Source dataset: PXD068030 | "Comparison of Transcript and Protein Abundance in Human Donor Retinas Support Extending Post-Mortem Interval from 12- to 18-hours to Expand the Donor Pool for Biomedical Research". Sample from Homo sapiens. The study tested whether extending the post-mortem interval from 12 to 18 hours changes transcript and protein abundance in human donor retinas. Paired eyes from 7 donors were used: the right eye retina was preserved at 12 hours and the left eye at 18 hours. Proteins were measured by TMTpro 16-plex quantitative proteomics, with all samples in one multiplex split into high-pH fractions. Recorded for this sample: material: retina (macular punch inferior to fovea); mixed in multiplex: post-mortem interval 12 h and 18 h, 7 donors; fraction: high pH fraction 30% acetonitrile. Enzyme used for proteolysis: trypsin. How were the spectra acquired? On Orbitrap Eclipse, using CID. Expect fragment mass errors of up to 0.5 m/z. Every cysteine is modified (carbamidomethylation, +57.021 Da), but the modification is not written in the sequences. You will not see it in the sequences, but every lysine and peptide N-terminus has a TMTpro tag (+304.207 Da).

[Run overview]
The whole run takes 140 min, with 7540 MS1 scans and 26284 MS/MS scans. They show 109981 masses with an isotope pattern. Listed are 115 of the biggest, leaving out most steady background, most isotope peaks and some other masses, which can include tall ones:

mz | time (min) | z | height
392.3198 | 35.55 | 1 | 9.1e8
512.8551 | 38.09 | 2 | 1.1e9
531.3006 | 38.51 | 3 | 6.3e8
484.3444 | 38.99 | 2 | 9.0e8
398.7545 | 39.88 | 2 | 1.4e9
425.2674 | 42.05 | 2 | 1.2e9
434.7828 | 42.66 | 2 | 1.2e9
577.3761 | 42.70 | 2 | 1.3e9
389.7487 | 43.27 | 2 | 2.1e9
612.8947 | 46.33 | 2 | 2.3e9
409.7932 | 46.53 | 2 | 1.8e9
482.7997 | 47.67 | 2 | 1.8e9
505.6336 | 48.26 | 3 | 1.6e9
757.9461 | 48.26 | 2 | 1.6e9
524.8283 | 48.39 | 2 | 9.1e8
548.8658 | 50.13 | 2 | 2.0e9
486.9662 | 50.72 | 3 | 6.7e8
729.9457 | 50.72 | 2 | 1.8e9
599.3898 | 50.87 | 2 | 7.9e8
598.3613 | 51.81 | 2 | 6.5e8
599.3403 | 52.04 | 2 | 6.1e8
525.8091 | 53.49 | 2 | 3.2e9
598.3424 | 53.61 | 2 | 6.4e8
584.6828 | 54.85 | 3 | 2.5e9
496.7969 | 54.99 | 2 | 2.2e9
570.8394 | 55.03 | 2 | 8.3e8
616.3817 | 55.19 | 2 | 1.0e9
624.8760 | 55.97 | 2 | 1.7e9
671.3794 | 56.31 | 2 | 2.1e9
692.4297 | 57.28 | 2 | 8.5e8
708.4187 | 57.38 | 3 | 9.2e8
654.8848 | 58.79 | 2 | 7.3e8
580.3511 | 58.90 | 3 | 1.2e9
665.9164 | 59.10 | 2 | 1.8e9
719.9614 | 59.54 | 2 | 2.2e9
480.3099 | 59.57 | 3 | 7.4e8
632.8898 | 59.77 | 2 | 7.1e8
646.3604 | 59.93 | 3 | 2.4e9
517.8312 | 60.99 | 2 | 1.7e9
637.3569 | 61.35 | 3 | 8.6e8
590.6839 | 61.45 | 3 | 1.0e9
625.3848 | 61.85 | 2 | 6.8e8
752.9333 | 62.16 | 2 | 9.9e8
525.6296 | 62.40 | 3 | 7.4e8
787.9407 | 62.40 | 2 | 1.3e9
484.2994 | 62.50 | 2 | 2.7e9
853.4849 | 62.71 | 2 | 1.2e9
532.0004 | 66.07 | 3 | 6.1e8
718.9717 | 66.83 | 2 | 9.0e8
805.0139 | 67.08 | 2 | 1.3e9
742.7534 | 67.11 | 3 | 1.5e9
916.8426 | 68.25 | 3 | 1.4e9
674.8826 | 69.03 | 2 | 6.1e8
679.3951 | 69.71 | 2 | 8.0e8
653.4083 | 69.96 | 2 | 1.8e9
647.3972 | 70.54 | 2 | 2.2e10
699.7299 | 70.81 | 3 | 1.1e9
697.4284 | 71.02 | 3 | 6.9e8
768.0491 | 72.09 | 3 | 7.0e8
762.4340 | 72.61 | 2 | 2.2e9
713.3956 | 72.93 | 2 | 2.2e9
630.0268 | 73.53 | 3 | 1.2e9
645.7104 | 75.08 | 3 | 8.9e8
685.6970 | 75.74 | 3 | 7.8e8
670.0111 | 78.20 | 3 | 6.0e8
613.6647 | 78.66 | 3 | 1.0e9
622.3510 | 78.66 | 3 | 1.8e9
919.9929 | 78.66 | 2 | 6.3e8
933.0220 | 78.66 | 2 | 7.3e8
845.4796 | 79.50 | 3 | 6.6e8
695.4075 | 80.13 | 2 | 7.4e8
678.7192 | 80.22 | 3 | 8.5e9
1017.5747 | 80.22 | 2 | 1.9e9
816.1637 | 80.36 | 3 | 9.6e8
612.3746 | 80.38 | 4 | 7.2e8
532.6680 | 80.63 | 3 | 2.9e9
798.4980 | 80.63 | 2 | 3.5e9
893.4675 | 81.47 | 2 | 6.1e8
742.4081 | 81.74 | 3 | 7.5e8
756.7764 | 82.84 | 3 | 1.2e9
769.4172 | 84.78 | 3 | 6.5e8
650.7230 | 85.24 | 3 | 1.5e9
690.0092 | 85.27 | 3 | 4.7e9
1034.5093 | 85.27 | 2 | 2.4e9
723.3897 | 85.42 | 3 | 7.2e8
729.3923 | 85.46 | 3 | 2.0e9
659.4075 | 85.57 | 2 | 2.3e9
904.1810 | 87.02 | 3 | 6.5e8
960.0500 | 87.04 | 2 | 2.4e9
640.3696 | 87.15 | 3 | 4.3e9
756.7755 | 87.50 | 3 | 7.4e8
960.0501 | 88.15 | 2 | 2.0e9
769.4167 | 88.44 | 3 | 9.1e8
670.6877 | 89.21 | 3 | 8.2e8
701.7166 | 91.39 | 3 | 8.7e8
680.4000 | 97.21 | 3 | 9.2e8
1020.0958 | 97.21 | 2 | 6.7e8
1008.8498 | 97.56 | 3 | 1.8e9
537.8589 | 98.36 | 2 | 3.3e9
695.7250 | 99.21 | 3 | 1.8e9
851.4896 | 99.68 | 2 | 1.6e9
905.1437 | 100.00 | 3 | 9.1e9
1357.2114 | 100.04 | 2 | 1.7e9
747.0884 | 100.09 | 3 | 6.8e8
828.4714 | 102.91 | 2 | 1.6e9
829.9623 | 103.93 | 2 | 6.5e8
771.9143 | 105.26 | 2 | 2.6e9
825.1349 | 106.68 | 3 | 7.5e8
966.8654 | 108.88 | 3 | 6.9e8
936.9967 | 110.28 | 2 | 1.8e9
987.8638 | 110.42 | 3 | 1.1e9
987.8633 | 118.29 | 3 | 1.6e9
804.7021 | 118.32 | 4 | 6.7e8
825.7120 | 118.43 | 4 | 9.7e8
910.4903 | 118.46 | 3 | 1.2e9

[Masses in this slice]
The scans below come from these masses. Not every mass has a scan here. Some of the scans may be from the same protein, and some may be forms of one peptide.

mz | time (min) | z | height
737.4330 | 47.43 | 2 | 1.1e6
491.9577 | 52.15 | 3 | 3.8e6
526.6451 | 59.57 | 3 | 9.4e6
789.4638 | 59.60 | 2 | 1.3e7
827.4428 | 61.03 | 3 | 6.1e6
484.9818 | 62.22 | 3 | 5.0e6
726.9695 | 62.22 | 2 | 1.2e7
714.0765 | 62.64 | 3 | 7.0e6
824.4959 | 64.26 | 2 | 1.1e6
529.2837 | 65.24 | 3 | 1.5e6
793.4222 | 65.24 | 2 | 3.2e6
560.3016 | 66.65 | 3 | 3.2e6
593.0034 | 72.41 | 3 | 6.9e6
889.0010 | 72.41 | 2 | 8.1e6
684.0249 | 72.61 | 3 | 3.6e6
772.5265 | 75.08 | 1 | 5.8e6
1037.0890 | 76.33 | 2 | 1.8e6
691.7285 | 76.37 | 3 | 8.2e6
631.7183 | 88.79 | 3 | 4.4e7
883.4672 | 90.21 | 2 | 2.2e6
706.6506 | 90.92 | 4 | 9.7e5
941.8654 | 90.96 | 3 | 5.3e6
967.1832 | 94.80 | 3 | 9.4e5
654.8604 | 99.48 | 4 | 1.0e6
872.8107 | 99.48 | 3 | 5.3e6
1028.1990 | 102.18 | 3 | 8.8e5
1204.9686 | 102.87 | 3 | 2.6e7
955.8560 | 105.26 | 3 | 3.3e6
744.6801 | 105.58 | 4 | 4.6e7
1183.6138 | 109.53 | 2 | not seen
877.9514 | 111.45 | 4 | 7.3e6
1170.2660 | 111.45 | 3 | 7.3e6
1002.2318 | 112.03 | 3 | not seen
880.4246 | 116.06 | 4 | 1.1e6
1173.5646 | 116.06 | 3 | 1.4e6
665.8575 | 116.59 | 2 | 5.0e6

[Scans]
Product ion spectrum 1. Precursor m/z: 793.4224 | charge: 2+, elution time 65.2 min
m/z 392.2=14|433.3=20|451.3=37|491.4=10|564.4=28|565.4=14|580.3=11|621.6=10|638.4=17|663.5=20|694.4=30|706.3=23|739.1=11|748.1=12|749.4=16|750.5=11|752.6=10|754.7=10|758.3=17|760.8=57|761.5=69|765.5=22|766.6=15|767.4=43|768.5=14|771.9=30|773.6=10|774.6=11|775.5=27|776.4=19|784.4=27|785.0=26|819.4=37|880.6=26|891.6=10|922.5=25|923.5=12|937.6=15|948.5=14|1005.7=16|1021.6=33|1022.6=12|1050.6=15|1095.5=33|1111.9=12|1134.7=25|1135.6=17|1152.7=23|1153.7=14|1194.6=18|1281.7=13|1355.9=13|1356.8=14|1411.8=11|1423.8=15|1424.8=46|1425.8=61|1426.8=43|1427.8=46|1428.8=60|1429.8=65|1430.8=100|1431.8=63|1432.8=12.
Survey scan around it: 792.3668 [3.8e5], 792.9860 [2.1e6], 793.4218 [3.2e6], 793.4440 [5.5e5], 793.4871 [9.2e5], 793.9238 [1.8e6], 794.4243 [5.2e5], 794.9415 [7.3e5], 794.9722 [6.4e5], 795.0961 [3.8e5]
Candidates: {"SVFEIGLCSNR": "very strong"}
Assignments:
ion	m/z
b1	392.2
b2	491.4
b3	638.4
y6	706.3
b4-H2O	749.4
b4	767.4
b4 13C	768.5
p-H2O^2+	784.4
y7	819.4
b5	880.6
b6	937.6
y8	948.5
b7	1050.6
y9	1095.5
y10	1194.6
b10	1411.8

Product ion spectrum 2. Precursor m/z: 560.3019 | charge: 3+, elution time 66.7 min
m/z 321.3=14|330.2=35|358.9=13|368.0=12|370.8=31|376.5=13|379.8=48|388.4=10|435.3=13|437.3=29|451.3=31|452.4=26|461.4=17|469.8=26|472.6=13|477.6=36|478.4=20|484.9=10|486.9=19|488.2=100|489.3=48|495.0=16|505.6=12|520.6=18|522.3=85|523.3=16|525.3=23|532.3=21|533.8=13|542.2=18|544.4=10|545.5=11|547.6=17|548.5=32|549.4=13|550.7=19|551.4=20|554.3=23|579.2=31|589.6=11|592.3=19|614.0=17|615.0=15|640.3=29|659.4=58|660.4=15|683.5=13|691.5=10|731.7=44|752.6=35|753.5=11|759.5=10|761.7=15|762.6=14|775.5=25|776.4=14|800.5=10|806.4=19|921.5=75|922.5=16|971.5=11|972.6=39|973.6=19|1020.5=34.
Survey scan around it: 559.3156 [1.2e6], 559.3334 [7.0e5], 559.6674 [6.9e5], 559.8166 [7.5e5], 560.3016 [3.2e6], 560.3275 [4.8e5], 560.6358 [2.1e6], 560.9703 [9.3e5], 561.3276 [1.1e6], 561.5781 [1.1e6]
Candidates: {"WTVDDVHSFIR": "very strong"}
Assignments:
ion	m/z
y5^2+	330.2
y6^2+	379.8
y3	435.3
y7^2+	437.3
b5^2+	461.4
y8^2+	495.0
y4	522.3
y4 13C	523.3
y9^2+	544.4
b7^2+	579.2
b2	592.3
b8-H2O^2+	614.0
y5	659.4
y5 13C	660.4
b3	691.5
b4	806.4
b5	921.5
b5 13C	922.5
b6	1020.5

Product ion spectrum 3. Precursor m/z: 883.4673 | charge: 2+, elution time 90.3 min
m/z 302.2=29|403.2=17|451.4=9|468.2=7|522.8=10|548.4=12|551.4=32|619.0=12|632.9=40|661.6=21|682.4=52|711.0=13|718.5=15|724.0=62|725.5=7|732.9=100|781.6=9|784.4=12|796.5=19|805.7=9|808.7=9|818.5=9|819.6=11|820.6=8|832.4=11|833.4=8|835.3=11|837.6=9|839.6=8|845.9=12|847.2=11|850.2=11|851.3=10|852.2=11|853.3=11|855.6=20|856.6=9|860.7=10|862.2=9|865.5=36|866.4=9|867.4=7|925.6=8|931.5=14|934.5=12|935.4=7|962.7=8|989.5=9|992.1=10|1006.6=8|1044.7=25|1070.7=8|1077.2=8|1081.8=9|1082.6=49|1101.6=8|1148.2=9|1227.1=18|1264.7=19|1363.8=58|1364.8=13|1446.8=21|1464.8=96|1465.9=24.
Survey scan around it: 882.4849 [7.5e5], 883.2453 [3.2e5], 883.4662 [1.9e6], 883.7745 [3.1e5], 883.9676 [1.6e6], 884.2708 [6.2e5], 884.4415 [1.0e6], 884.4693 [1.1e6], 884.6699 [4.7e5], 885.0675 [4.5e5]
Candidates: {"HFAGDVLGYVTPW": "very strong"}
Assignments:
ion	m/z
y2	302.2
y3	403.2
b7^2+	522.8
b8^2+	551.4
b9^2+	632.9
b10^2+	682.4
b11^2+	732.9
b12^2+	781.6
b5	832.4
y7	835.3
b6	931.5
y8	934.5
y8 13C	935.4
b7	1044.7
b8	1101.6
b9	1264.7
b10	1363.8
b10 13C	1364.8
b11-H2O	1446.8
b11	1464.8
b11 13C	1465.9

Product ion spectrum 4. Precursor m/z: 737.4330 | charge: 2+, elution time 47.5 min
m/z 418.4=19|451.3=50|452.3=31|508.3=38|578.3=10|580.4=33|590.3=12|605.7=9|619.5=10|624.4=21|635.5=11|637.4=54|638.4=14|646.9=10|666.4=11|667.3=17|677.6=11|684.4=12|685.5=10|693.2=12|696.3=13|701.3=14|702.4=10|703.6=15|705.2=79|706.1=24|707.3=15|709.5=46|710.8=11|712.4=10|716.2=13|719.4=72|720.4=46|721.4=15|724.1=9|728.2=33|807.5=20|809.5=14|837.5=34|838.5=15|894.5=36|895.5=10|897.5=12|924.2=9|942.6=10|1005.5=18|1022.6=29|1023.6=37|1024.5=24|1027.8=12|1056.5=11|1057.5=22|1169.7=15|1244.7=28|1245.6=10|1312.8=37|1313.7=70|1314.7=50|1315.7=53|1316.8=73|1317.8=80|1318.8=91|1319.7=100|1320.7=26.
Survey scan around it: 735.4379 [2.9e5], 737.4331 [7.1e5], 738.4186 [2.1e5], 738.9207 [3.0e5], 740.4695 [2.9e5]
Candidates: {"FQSGIGEK": "very strong"}
Assignments:
ion	m/z
y1	451.3
y2 or b2	580.4
y3	637.4
y3 13C	638.4
b3	667.3
p-H2O^2+	728.2
y5	807.5
a5	809.5
b5	837.5
b5 13C	838.5
y6	894.5
y6 13C	895.5
b7-H2O	1005.5
y7	1022.6
b7	1023.6
b7 13C	1024.5

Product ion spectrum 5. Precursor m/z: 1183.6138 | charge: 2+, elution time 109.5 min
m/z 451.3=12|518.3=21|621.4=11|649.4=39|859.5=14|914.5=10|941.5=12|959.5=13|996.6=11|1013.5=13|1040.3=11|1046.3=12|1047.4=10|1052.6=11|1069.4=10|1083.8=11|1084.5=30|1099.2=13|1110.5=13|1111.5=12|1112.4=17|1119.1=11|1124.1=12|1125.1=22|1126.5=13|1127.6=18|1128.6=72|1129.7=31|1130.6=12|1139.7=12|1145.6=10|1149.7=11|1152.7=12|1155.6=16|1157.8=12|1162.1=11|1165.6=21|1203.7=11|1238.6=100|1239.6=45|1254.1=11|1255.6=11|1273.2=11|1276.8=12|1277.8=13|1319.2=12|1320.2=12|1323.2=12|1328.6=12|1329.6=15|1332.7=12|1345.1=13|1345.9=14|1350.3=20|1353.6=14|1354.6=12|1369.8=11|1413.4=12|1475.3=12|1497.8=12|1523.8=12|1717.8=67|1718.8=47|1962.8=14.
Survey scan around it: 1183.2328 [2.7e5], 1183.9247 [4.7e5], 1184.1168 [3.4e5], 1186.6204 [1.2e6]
Candidates: {"VNMPPAVDPAEFFVLMER": "strong"}
Assignments:
ion	m/z
b2	518.3
a3	621.4
b3	649.4
y15^2+	859.5
b6	914.5
y7	941.5
b7-NH3	996.6
b7	1013.5
b8-H2O	1110.5
b8	1128.6
b8 13C	1129.7
y10	1238.6
y10 13C	1239.6
y11	1353.6
y11 13C	1354.6
y13	1523.8
y15	1717.8
y15 13C	1718.8
y17	1962.8

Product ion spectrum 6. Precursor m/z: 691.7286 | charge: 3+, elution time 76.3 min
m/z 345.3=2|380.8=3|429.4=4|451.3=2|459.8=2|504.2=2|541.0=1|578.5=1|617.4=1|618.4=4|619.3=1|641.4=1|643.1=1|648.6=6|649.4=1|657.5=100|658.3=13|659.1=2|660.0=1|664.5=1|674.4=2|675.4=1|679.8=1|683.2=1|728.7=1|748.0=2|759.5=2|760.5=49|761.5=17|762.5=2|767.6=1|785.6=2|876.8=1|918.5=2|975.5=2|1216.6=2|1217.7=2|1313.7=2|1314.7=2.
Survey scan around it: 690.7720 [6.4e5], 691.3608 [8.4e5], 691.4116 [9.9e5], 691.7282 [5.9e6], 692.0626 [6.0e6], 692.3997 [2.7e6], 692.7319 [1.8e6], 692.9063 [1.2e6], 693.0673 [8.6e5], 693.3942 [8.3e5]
Candidates: {"LTVAAPPSGGPGFLSIER": "strong"}
Assignments:
ion	m/z
b4^2+	345.3
b5^2+	380.8
b6^2+	429.4
b3	618.4
b3 13C	619.3
y13-H2O^2+	648.6
y13^2+	657.5
b5	760.5
b5 13C	761.5
y9	975.5
y12	1216.6
y12 13C	1217.7
y13	1313.7
y13 13C	1314.7

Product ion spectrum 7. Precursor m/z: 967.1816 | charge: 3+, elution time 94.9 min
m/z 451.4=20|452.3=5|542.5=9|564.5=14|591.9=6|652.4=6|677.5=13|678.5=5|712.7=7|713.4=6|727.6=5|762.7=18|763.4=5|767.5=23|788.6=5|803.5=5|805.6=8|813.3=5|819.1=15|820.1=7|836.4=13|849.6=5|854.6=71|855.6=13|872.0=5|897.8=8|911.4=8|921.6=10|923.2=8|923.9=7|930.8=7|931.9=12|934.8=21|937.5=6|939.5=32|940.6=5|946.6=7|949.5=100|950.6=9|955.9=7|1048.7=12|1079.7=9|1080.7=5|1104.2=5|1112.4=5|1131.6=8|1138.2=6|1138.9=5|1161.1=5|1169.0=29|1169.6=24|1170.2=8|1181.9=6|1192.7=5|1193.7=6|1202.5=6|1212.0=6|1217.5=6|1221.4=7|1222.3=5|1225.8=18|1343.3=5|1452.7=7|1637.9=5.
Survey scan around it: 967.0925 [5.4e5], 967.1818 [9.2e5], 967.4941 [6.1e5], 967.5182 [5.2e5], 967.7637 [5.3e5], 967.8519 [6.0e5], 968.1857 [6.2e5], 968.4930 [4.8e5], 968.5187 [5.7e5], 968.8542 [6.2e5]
Candidates: {"CCNLTDEGVVALALNCQLLK": "strong"}
Assignments:
ion	m/z
y1	451.4
y1 13C	452.3
y2	564.5
y3	677.5
y3 13C	678.5
b11^2+	762.7
y4-NH3	788.6
y4	805.6
b12^2+	819.1
b13^2+	854.6
b14^2+	911.4
y6	1079.7
y6 13C	1080.7
y18^2+	1138.2
b18^2+	1169.0
a7	1169.6
y7	1192.7
b10	1452.7

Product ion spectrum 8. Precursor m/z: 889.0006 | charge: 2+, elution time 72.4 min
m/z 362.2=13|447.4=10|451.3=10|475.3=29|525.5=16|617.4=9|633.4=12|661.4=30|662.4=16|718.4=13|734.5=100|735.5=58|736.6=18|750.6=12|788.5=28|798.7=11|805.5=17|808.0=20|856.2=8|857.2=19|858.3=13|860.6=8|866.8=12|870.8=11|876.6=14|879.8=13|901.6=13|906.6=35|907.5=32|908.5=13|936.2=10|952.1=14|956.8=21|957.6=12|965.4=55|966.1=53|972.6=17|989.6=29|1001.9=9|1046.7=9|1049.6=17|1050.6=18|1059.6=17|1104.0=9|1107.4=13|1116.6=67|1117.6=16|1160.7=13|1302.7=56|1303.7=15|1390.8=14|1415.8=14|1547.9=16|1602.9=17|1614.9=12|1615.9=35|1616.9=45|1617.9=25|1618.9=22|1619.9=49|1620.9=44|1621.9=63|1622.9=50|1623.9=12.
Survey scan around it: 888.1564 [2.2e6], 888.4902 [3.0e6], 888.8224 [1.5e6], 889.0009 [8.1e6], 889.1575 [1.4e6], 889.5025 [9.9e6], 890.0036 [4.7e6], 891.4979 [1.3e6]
Candidates: {"GLWGSALGNTEVIR": "very strong"}
Assignments:
ion	m/z
b1	362.2
a2	447.4
y8^2+	451.3
b2	475.3
y5	617.4
a3	633.4
b3	661.4
b3 13C	662.4
b4	718.4
y7	788.5
b5	805.5
b6	876.6
y8	901.6
y9	972.6
b7	989.6
b8	1046.7
y10	1059.6
y11	1116.6
y11 13C	1117.6
b9	1160.7
y12	1302.7
y12 13C	1303.7
b11	1390.8
y13	1415.8
b13	1602.9

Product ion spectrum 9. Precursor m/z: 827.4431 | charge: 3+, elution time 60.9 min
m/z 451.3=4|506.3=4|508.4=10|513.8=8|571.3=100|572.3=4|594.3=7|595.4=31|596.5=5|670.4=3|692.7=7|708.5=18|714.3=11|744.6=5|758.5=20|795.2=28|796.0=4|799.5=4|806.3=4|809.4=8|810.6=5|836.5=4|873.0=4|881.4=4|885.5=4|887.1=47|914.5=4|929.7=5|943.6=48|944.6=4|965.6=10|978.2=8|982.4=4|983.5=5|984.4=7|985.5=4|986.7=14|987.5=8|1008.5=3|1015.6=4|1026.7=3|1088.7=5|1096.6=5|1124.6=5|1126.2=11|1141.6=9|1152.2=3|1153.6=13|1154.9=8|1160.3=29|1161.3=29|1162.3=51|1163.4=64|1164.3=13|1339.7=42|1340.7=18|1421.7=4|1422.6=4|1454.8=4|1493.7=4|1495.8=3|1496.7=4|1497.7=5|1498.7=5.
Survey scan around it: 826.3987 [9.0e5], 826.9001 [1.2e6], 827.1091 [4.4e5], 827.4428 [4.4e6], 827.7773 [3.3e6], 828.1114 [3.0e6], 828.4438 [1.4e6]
Candidates: {"CEKN[+0.9840]GWMEQISGK": "very strong"}
Assignments:
ion	m/z
y1	451.3
y2	508.4
b3^2+	513.8
b4^2+	571.3
b2	594.3
y3	595.4
y3 13C	596.5
y9^2+	670.4
y4	708.5
b7^2+	758.5
y5	836.5
b9^2+	887.1
b10^2+	943.6
y6	965.6
b12^2+	1015.6
b3	1026.7
y7	1096.6
b4-NH3	1124.6
b4	1141.6
y9	1339.7
y9 13C	1340.7
y10	1454.8
b7-NH3	1498.7

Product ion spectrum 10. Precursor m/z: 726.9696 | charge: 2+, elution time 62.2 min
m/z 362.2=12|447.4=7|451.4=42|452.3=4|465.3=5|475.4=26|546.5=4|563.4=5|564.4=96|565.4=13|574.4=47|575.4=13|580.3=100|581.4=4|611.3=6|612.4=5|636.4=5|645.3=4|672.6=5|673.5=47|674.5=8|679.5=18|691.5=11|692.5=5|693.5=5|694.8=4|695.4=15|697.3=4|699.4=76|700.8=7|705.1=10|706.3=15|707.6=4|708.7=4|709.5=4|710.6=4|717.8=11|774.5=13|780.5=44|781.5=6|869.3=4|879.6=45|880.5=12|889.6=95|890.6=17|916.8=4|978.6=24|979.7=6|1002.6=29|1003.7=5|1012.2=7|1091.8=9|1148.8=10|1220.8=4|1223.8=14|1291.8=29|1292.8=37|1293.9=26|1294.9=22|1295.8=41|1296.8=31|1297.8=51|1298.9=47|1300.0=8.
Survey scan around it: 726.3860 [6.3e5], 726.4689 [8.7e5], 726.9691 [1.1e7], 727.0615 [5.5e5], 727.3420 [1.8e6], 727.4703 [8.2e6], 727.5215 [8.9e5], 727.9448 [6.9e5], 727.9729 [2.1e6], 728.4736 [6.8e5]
Candidates: {"GLVVTDLK": "very strong"}
Assignments:
ion	m/z
b1	362.2
a2	447.4
y1	451.4
y1 13C	452.3
b2	475.4
y2	564.4
y2 13C	565.4
b3	574.4
b3 13C	575.4
b4	673.5
b4 13C	674.5
y3	679.5
p-H2O^2+	717.8
b5	774.5
y4	780.5
y4 13C	781.5
y5	879.6
y5 13C	880.5
b6	889.6
b6 13C	890.6
y6	978.6
y6 13C	979.7
b7	1002.6
b7 13C	1003.7
y7	1091.8

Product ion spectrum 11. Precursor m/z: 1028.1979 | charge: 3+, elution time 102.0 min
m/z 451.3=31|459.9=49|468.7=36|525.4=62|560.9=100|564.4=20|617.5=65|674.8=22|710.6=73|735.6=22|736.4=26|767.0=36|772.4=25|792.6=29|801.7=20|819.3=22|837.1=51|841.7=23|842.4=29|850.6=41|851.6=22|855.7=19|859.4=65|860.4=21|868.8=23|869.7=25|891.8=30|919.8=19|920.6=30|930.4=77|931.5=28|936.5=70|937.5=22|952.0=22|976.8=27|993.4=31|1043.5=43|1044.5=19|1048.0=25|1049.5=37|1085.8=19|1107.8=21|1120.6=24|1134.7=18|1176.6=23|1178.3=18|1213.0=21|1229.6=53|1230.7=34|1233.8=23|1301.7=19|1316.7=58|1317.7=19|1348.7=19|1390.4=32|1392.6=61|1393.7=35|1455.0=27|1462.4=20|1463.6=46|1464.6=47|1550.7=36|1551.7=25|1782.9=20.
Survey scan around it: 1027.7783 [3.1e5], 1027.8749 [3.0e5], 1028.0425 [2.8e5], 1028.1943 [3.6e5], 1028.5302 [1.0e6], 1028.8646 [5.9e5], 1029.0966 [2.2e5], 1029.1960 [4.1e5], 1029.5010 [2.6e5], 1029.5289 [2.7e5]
Candidates: {"STQDTVIALDALSAYWIASHTTEER": "very strong"}
Assignments:
ion	m/z
b7^2+	525.4
y16^3+ or b9^2+	617.5
b4	736.4
b12^2+	767.0
y6	772.4
b13-H2O^2+	801.7
b5-H2O	819.3
b14-H2O^2+	837.1
y7-NH3	842.4
y7	859.4
y7 13C	860.4
y8	930.4
y8 13C	931.5
b6	936.5
b6 13C	937.5
y9	1043.5
y9 13C	1044.5
b7	1049.5
b8	1120.6
y10	1229.6
y10 13C	1230.7
b22-H2O^2+	1316.7
b10	1348.7
b23^2+	1390.4
y11	1392.6
y11 13C	1393.7
b24^2+	1455.0
y12	1463.6
y12 13C	1464.6
y13	1550.7
y13 13C	1551.7

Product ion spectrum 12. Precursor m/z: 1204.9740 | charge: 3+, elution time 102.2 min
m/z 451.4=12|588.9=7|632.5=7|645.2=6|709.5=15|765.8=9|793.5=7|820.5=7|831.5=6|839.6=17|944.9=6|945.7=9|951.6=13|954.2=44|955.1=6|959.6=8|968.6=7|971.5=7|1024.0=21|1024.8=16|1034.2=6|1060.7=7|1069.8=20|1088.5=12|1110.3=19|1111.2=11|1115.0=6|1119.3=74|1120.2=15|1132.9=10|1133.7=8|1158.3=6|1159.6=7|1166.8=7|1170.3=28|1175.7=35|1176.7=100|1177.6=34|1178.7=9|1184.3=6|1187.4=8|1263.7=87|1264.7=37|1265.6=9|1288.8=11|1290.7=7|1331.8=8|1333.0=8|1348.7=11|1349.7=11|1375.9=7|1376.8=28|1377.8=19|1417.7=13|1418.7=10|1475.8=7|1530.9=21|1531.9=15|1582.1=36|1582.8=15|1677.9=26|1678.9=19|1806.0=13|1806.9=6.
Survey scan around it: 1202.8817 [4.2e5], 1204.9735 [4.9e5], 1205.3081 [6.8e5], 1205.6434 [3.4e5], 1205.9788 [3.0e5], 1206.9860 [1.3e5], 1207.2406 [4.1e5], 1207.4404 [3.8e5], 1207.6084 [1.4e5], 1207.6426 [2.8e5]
Candidates: {"LEGNIQESLELFQTCAVLSPQSADNLK": "very strong"}
Assignments:
ion	m/z
y1	451.4
y8^2+	588.9
y9^2+	632.5
b10^2+	709.5
y4	793.5
b5	831.5
b12^2+	839.6
y6	951.6
b14^2+	954.2
b6	959.6
y15^2+	968.6
b15^2+	1034.2
b16^2+	1069.8
b7	1088.5
b17-H2O^2+	1110.3
b17^2+	1119.3
y8-NH3	1159.6
b18-H2O^2+	1166.8
b18^2+ or b8	1175.7
y8	1176.7
y8 13C	1177.6
y9	1263.7
y9 13C	1264.7
b9	1288.8
b21^2+	1331.8
y10	1376.8
y10 13C	1377.8
b10	1417.7
b10 13C	1418.7
y11	1475.8
b11	1530.9
b11 13C	1531.9
b26^2+	1582.1
b12	1677.9
b12 13C	1678.9
b13	1806.0
b13 13C	1806.9

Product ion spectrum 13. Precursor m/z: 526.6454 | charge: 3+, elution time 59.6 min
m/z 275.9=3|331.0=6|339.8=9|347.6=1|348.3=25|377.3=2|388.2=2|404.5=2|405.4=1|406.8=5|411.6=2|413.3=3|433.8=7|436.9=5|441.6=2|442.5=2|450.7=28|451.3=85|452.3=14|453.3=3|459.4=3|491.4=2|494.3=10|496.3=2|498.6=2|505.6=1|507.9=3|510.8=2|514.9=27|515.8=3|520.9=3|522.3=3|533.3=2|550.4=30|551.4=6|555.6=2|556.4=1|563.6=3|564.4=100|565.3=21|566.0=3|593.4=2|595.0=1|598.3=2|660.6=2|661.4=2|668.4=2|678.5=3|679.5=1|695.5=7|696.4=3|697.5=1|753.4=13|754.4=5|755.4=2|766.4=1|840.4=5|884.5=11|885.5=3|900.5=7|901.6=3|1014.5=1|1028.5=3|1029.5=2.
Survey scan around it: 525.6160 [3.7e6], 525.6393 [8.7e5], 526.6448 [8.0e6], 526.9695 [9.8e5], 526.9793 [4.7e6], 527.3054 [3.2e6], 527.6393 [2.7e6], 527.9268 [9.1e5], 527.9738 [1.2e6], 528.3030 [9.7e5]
Candidates: {"VEYGFQVK": "very strong"}
Assignments:
ion	m/z
y3^2+	339.8
y4^2+	413.3
b5^2+	450.7
y1	451.3
y1 13C	452.3
b6^2+	514.9
y2	550.4
y2 13C	551.4
b7^2+	564.4
a3	668.4
y3	678.5
y3 13C	679.5
b4	753.4
b4 13C	754.4
b5	900.5
b5 13C	901.6
b6	1028.5
b6 13C	1029.5

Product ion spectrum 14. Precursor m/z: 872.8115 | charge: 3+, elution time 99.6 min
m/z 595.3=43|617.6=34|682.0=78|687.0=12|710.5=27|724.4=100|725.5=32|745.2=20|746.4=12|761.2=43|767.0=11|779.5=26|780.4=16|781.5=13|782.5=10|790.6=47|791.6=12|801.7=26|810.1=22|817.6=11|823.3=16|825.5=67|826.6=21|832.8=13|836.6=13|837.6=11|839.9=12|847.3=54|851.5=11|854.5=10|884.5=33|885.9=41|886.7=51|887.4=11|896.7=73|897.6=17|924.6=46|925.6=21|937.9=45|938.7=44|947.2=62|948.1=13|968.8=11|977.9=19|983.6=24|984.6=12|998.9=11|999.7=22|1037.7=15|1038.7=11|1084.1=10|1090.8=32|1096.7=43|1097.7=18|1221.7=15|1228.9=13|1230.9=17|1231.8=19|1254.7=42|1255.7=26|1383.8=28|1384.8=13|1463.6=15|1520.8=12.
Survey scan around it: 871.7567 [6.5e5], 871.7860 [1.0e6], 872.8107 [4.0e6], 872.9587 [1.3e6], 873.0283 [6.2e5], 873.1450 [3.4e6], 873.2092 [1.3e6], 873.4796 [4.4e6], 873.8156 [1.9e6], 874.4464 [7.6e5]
Candidates: {"AFVFDVIHEGCLVTPPELLR": "very strong"}
Assignments:
ion	m/z
b8^2+	617.6
b9^2+	682.0
b10^2+	710.5
y6	724.4
y6 13C	725.5
y13^2+	761.2
b11^2+	790.6
y14^2+	817.6
y7	825.5
y7 13C	826.6
b12^2+	847.3
b5	884.5
b13-H2O^2+	887.4
b13^2+	896.7
y8	924.6
y8 13C	925.6
b14^2+	947.2
b6	983.6
b6 13C	984.6
y9	1037.7
y9 13C	1038.7
b7	1096.7
b7 13C	1097.7
b19^2+	1221.7
y11	1254.7
y11 13C	1255.7
y12	1383.8
y12 13C	1384.8
y13	1520.8

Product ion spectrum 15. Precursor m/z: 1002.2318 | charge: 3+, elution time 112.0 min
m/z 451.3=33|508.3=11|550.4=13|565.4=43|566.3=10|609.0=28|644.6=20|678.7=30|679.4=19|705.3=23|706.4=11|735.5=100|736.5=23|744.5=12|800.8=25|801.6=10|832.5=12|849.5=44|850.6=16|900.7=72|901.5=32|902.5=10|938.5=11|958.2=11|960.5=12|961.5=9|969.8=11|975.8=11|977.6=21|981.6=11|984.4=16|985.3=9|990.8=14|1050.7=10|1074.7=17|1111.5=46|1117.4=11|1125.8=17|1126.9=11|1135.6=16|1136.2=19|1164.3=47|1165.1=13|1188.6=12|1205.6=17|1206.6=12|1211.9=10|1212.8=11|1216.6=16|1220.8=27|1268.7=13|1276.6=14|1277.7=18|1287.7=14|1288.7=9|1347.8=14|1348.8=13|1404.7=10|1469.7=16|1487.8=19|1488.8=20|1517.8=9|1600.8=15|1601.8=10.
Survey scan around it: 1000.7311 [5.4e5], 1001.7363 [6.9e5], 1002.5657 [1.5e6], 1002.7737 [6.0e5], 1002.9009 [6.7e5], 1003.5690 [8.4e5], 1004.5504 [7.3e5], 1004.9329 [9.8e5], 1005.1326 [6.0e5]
Candidates: {"ASELPVSEVASILQADLQNGLNK": "very strong"}
Assignments:
ion	m/z
y1	451.3
y2	565.4
y2 13C	566.3
b4	705.3
b4 13C	706.4
y4	735.5
y4 13C	736.5
b12^2+	744.5
y5-NH3	832.5
y5	849.5
y5 13C	850.6
b15^2+	900.7
b16^2+	958.2
y6-NH3 or a7	960.5
y6	977.6
b19^2+	1135.6
b20^2+	1164.3
y8	1205.6
y8 13C	1206.6
b21-H2O^2+	1211.9
b9	1216.6
b21^2+	1220.8
b22-H2O^2+	1268.7
y9	1276.6
b22^2+	1277.7
b10	1287.7
b10 13C	1288.7
y10	1404.7
b12	1487.8
b12 13C	1488.8
y11	1517.8
b13	1600.8
b13 13C	1601.8

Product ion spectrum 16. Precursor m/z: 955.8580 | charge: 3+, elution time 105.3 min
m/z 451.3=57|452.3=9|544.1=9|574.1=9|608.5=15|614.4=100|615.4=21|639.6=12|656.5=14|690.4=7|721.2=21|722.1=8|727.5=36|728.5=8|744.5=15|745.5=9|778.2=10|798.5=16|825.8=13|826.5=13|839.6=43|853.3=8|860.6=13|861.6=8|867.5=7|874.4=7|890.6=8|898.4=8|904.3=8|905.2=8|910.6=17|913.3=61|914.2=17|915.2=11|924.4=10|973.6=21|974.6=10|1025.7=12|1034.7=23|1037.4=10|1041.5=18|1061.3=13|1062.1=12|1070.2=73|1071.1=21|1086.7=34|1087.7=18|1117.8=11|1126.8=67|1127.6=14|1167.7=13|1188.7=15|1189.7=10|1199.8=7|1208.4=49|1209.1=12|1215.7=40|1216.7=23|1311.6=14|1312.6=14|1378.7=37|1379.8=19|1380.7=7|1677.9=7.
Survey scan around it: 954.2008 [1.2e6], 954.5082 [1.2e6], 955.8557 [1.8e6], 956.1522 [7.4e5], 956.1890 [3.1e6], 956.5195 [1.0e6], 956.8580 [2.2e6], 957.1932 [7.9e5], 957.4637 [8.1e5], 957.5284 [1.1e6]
Candidates: {"VVELDLLEYGNQFQDALYK": "very strong"}
Assignments:
ion	m/z
y1	451.3
y1 13C	452.3
b8^2+	608.5
y2	614.4
y2 13C	615.4
y3	727.5
y3 13C	728.5
y10^2+	744.5
y4	798.5
y11^2+	825.8
b12^2+	839.6
b5	860.6
b5 13C	861.6
y12^2+	890.6
b13^2+	913.3
b6	973.6
b6 13C	974.6
b15-H2O^2+	1025.7
b15^2+	1034.7
y6	1041.5
y15^2+ or b16-H2O^2+	1061.3
b16^2+	1070.2
b7	1086.7
b7 13C	1087.7
y16^2+ or b17-H2O^2+	1117.8
b17^2+	1126.8
y7	1188.7
y7 13C	1189.7
b18^2+	1208.4
b8	1215.7
b8 13C	1216.7
b9	1378.7
b9 13C	1379.8
b12	1677.9

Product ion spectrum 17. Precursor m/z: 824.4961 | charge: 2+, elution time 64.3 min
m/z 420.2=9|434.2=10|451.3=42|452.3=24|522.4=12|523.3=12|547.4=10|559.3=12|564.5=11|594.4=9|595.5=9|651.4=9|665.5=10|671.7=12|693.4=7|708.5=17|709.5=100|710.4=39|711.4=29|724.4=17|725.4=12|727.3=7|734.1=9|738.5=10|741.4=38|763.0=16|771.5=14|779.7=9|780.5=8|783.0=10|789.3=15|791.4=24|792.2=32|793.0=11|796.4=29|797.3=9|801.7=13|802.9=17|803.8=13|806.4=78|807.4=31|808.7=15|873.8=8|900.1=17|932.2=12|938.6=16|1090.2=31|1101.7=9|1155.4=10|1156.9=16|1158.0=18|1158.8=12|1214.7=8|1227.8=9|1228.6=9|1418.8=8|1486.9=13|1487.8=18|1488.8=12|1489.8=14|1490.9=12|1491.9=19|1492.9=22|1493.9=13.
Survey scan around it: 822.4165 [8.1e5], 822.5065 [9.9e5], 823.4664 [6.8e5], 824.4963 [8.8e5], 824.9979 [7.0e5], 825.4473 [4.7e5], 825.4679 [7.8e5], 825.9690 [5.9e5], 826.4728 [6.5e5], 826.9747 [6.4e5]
Candidates: {"ELYLSSSLK": "strong"}
Assignments:
ion	m/z
b1	434.2
y1	451.3
b2	547.4
y2	564.5
y3	651.4
b3-NH3	693.4
y4	738.5
y6	938.6
y7	1101.7
y8	1214.7

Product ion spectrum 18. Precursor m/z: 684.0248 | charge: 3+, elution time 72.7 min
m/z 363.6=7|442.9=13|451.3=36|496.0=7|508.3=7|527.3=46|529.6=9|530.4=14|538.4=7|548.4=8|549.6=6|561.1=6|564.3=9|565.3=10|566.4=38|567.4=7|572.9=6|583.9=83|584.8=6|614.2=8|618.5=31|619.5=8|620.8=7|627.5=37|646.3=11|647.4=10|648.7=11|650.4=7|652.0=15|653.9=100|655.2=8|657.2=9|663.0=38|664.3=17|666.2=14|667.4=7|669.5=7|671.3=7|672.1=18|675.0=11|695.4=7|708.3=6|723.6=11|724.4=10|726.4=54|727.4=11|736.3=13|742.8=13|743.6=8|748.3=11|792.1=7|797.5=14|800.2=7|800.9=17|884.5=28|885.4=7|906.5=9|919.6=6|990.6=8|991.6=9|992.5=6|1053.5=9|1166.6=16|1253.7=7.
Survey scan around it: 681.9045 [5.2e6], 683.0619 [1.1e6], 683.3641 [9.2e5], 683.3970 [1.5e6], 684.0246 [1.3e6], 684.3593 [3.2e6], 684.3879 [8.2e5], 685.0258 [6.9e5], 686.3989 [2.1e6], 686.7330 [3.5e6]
Candidates: {"ENFPNFLSACDK": "very strong"}
Assignments:
ion	m/z
y5^2+	442.9
y1	451.3
b6^2+	527.3
y7-NH3^2+ or y7-H2O^2+	564.3
y2	566.4
y2 13C	567.4
y7^2+	572.9
b7^2+	583.9
b8-H2O^2+	618.5
y8-H2O^2+	620.8
b8^2+	627.5
b9-H2O^2+	653.9
b9^2+	663.0
y9-H2O^2+	669.5
b3	695.4
y3-H2O	708.3
y3	726.4
y3 13C	727.4
b10^2+ or y10-H2O^2+	742.8
y4	797.5
y5	884.5
y5 13C	885.4
b5	906.5
b6	1053.5
b7	1166.6
b8	1253.7

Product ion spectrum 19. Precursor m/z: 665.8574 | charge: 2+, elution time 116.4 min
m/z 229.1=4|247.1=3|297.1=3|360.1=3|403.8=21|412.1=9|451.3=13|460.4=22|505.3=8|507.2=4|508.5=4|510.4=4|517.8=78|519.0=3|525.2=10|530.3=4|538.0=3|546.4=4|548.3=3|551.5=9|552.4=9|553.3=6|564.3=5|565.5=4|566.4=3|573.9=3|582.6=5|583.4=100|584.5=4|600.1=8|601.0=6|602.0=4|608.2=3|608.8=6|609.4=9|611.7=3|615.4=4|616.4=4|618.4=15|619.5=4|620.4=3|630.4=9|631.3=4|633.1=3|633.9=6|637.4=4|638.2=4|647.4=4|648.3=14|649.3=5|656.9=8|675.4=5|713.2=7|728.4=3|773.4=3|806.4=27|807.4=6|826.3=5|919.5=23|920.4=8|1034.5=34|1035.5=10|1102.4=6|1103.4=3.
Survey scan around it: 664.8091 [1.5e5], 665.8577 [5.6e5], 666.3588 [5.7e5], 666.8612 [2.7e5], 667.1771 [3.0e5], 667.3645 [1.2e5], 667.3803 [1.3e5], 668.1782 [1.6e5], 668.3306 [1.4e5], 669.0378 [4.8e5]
Candidates: {"SIIGMIDMF": "very strong"}
Assignments:
ion	m/z
y2	297.1
y3	412.1
b2	505.3
y4-H2O	507.2
y4	525.2
b3	618.4
b3 13C	619.5
a4	647.4
p-H2O^2+	656.9
b4	675.4
y6	713.2
b5	806.4
b5 13C	807.4
y7	826.3
b6	919.5
b6 13C	920.4
b7	1034.5
b7 13C	1035.5

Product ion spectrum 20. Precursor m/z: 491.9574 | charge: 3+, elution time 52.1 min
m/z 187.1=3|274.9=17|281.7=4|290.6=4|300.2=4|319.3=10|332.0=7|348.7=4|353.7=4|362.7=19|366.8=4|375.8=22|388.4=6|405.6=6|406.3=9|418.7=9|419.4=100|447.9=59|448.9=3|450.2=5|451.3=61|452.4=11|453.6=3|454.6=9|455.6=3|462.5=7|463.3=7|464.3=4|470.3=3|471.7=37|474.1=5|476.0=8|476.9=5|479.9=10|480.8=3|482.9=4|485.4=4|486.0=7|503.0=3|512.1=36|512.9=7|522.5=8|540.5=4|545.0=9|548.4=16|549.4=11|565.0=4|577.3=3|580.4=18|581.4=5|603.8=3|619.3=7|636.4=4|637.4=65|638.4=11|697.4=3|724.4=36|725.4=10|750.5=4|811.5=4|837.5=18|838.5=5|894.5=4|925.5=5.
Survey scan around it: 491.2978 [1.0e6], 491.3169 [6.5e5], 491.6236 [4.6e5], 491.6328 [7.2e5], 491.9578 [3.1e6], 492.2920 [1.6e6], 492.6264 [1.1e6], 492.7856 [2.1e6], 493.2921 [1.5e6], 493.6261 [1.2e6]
Candidates: {"ANSFLGEK": "moderate", "FQSGIGEK": "very weak"}
Assignments (best match):
ion	m/z
y3^2+	319.3
b4^2+	362.7
y4^2+	375.8
b5^2+	419.4
b6^2+	447.9
y1	451.3
y1 13C	452.4
b7^2+	512.1
b3	577.3
y2	580.4
y2 13C	581.4
y3	637.4
y3 13C	638.4
b4	724.4
b4 13C	725.4
y4	750.5
b5	837.5
b5 13C	838.5
b6	894.5

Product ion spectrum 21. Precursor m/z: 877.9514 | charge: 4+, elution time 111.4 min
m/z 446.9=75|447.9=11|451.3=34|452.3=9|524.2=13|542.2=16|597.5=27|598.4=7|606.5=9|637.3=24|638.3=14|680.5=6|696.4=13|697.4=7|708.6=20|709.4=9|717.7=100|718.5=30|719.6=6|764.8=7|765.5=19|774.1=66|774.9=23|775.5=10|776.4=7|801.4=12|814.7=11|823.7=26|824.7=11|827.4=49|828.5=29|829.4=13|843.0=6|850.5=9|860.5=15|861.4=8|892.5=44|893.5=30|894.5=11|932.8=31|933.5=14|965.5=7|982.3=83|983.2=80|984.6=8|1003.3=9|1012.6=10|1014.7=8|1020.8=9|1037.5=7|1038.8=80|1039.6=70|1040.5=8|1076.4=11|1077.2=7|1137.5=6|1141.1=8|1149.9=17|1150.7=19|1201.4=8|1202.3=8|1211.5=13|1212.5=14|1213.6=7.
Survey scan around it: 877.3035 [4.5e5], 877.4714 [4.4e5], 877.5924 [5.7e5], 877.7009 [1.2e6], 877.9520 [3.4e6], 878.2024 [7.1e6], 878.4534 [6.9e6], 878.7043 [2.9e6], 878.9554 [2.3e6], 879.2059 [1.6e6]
Candidates: {"EVYMPSSIFQDDFVIPDISEPGTWK": "strong"}
Assignments:
ion	m/z
y5^2+	446.9
y1	451.3
y1 13C	452.3
y2	637.3
b3	696.4
b3 13C	697.4
y10^2+	717.7
y11^2+	774.1
y12^2+	823.7
b4	827.4
b4 13C	828.5
y5	892.5
y5 13C	893.5
b13^2+	932.8
b14^2+	982.3
b15^2+	1038.8
y16^2+	1076.4
y17^2+	1149.9
b18^2+	1201.4
b8	1211.5

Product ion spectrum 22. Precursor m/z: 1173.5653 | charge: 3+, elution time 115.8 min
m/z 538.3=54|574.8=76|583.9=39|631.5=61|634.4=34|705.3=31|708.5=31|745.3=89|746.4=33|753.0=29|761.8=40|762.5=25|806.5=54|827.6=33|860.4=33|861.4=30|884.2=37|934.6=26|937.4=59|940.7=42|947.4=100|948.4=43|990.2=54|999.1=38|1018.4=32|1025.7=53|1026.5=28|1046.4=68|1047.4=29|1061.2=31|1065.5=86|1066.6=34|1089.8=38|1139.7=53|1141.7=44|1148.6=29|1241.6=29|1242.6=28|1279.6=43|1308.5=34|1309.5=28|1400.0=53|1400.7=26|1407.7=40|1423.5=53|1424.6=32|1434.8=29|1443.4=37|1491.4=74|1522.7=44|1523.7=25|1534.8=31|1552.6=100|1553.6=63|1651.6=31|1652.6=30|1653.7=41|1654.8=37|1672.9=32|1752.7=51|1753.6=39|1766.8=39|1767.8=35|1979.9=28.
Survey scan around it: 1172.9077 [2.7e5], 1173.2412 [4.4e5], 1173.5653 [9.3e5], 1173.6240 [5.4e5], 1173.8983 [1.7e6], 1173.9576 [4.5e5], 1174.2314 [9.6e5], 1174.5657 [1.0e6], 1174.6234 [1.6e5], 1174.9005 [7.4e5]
Candidates: {"TLDATMQTLQDMLTVEDFDVSDAFQHSR": "very strong"}
Assignments:
ion	m/z
b3	634.4
b4	705.3
y6	745.3
y6 13C	746.4
b5	806.5
y7	860.4
b14^2+	934.6
b6	937.4
y8	947.4
y8 13C	948.4
y17^2+	999.1
y9	1046.4
y9 13C	1047.4
b7	1065.5
b7 13C	1066.6
b8-H2O	1148.6
b9	1279.6
y11	1308.5
y11 13C	1309.5
b10 or y24^2+	1407.7
y12	1423.5
y12 13C	1424.6
y25-NH3^2+	1434.8
y25^2+	1443.4
b11	1522.7
b11 13C	1523.7
y13	1552.6
y13 13C	1553.6
y14	1651.6
y14 13C	1652.6
b12	1653.7
b12 13C	1654.8
b27^2+	1672.9
y15	1752.7
y15 13C	1753.6
b13	1766.8
b13 13C	1767.8
y17-NH3	1979.9

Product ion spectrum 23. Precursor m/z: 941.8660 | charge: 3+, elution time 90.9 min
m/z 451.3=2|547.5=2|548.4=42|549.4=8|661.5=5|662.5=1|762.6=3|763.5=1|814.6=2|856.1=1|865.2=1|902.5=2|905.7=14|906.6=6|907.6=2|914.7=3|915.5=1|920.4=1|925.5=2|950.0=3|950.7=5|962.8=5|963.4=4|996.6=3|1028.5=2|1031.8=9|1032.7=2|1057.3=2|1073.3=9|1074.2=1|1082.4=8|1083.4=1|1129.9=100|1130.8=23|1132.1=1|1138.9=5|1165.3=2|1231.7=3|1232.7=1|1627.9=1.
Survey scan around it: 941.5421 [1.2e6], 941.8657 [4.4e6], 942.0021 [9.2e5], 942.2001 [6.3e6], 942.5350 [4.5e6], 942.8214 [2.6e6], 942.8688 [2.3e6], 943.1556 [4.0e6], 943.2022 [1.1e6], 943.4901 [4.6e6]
Candidates: {"NFSGPVPDLPEGITVAYTIPK": "very strong"}
Assignments:
ion	m/z
y1	451.3
y2	548.4
y3	661.5
y3 13C	662.5
y4	762.6
y4 13C	763.5
b15-H2O^2+	905.7
b6	906.6
b15^2+	914.7
y5	925.5
b16^2+	950.0
y6	996.6
b17^2+	1031.8
b18-H2O^2+	1073.3
b18^2+	1082.4
y19^2+	1129.9
b19^2+	1138.9
b9	1231.7
b9 13C	1232.7
b13	1627.9

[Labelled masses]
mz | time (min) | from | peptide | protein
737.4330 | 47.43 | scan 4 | FQSGIGEK | CROT
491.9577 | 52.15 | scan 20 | ANSFLGEK (uncertain) | -
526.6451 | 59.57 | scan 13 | VEYGFQVK | C4B (or a close relative)
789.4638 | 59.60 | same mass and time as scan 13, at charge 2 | VEYGFQVK | C4B (or a close relative)
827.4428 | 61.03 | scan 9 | CEKN[+0.9840]GWMEQISGK | HP1BP3
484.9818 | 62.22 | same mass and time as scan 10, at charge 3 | GLVVTDLK | CHID1
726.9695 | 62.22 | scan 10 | GLVVTDLK | CHID1
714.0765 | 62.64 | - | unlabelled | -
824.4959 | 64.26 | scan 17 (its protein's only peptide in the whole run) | ELYLSSSLK | USP8 (rests on one peptide)
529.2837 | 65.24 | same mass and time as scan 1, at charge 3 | SVFEIGLCSNR | ATP2C1
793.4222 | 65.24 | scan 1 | SVFEIGLCSNR | ATP2C1
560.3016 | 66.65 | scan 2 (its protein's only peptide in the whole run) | WTVDDVHSFIR | SAMD7 (rests on one peptide)
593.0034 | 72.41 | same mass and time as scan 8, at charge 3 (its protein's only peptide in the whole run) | GLWGSALGNTEVIR | PLA2G4C (rests on one peptide)
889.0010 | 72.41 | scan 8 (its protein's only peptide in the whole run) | GLWGSALGNTEVIR | PLA2G4C (rests on one peptide)
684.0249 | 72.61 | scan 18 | ENFPNFLSACDK | S100A7 (or a close relative)
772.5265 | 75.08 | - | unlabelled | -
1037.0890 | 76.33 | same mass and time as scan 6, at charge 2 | LTVAAPPSGGPGFLSIER | C4B (or a close relative)
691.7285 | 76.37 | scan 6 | LTVAAPPSGGPGFLSIER | C4B (or a close relative)
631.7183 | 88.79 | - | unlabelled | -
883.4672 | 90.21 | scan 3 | HFAGDVLGYVTPW | CHID1
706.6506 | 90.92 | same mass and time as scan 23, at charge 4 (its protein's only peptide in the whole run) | NFSGPVPDLPEGITVAYTIPK | UBA5 (rests on one peptide)
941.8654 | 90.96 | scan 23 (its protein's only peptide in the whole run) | NFSGPVPDLPEGITVAYTIPK | UBA5 (rests on one peptide)
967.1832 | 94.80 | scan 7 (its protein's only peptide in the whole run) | CCNLTDEGVVALALNCQLLK | AMN1 (rests on one peptide)
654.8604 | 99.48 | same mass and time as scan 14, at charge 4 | AFVFDVIHEGCLVTPPELLR | CROT
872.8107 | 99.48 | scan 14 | AFVFDVIHEGCLVTPPELLR | CROT
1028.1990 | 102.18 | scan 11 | STQDTVIALDALSAYWIASHTTEER | C4B (or a close relative)
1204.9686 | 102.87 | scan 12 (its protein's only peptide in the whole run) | LEGNIQESLELFQTCAVLSPQSADNLK | BBS4 (rests on one peptide)
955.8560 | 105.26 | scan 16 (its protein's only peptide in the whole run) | VVELDLLEYGNQFQDALYK | GLRX2 (rests on one peptide)
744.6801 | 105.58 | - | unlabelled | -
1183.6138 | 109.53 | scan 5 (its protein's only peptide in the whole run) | VNMPPAVDPAEFFVLMER | MRPS26 (rests on one peptide)
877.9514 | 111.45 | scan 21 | EVYMPSSIFQDDFVIPDISEPGTWK | C4B (or a close relative)
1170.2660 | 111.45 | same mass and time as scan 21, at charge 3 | EVYMPSSIFQDDFVIPDISEPGTWK | C4B (or a close relative)
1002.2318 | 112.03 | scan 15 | ASELPVSEVASILQADLQNGLNK | ATP2C1
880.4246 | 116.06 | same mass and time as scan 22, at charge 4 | TLDATMQTLQDMLTVEDFDVSDAFQHSR | SRGAP3
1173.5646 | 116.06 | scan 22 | TLDATMQTLQDMLTVEDFDVSDAFQHSR | SRGAP3
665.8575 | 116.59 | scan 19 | SIIGMIDMF | S100A7 (or a close relative)

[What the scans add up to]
- Scans 1 and 15: 2 peptides of Calcium-transporting ATPase type 2C member 1 (ATP2C1, P98194). These scans cover residues 26-48 and 832-842 of its 919 residues.
- Scans 3 and 10: 2 peptides of Chitinase domain-containing protein 1 (CHID1, Q9BWS9). These scans cover residues 49-56 and 76-88 of its 393 residues.
- Scans 4 and 14: 2 peptides of Peroxisomal carnitine O-octanoyltransferase (CROT, Q9UKG9). These scans cover residues 58-65 and 200-219 of its 612 residues.
- Scans 6, 11, 13 and 21: 4 peptides of Complement C4-B (C4B, P0C0L5). These scans cover residues 190-214, 460-477, 1301-1325 and 1623-1630 of its 1744 residues. Each could also come from a close relative.
- Scans 18 and 19: 2 peptides of Protein S100-A7 (S100A7, P31151). These scans cover residues 9-17 and 38-49 of its 101 residues. Each could also come from a close relative.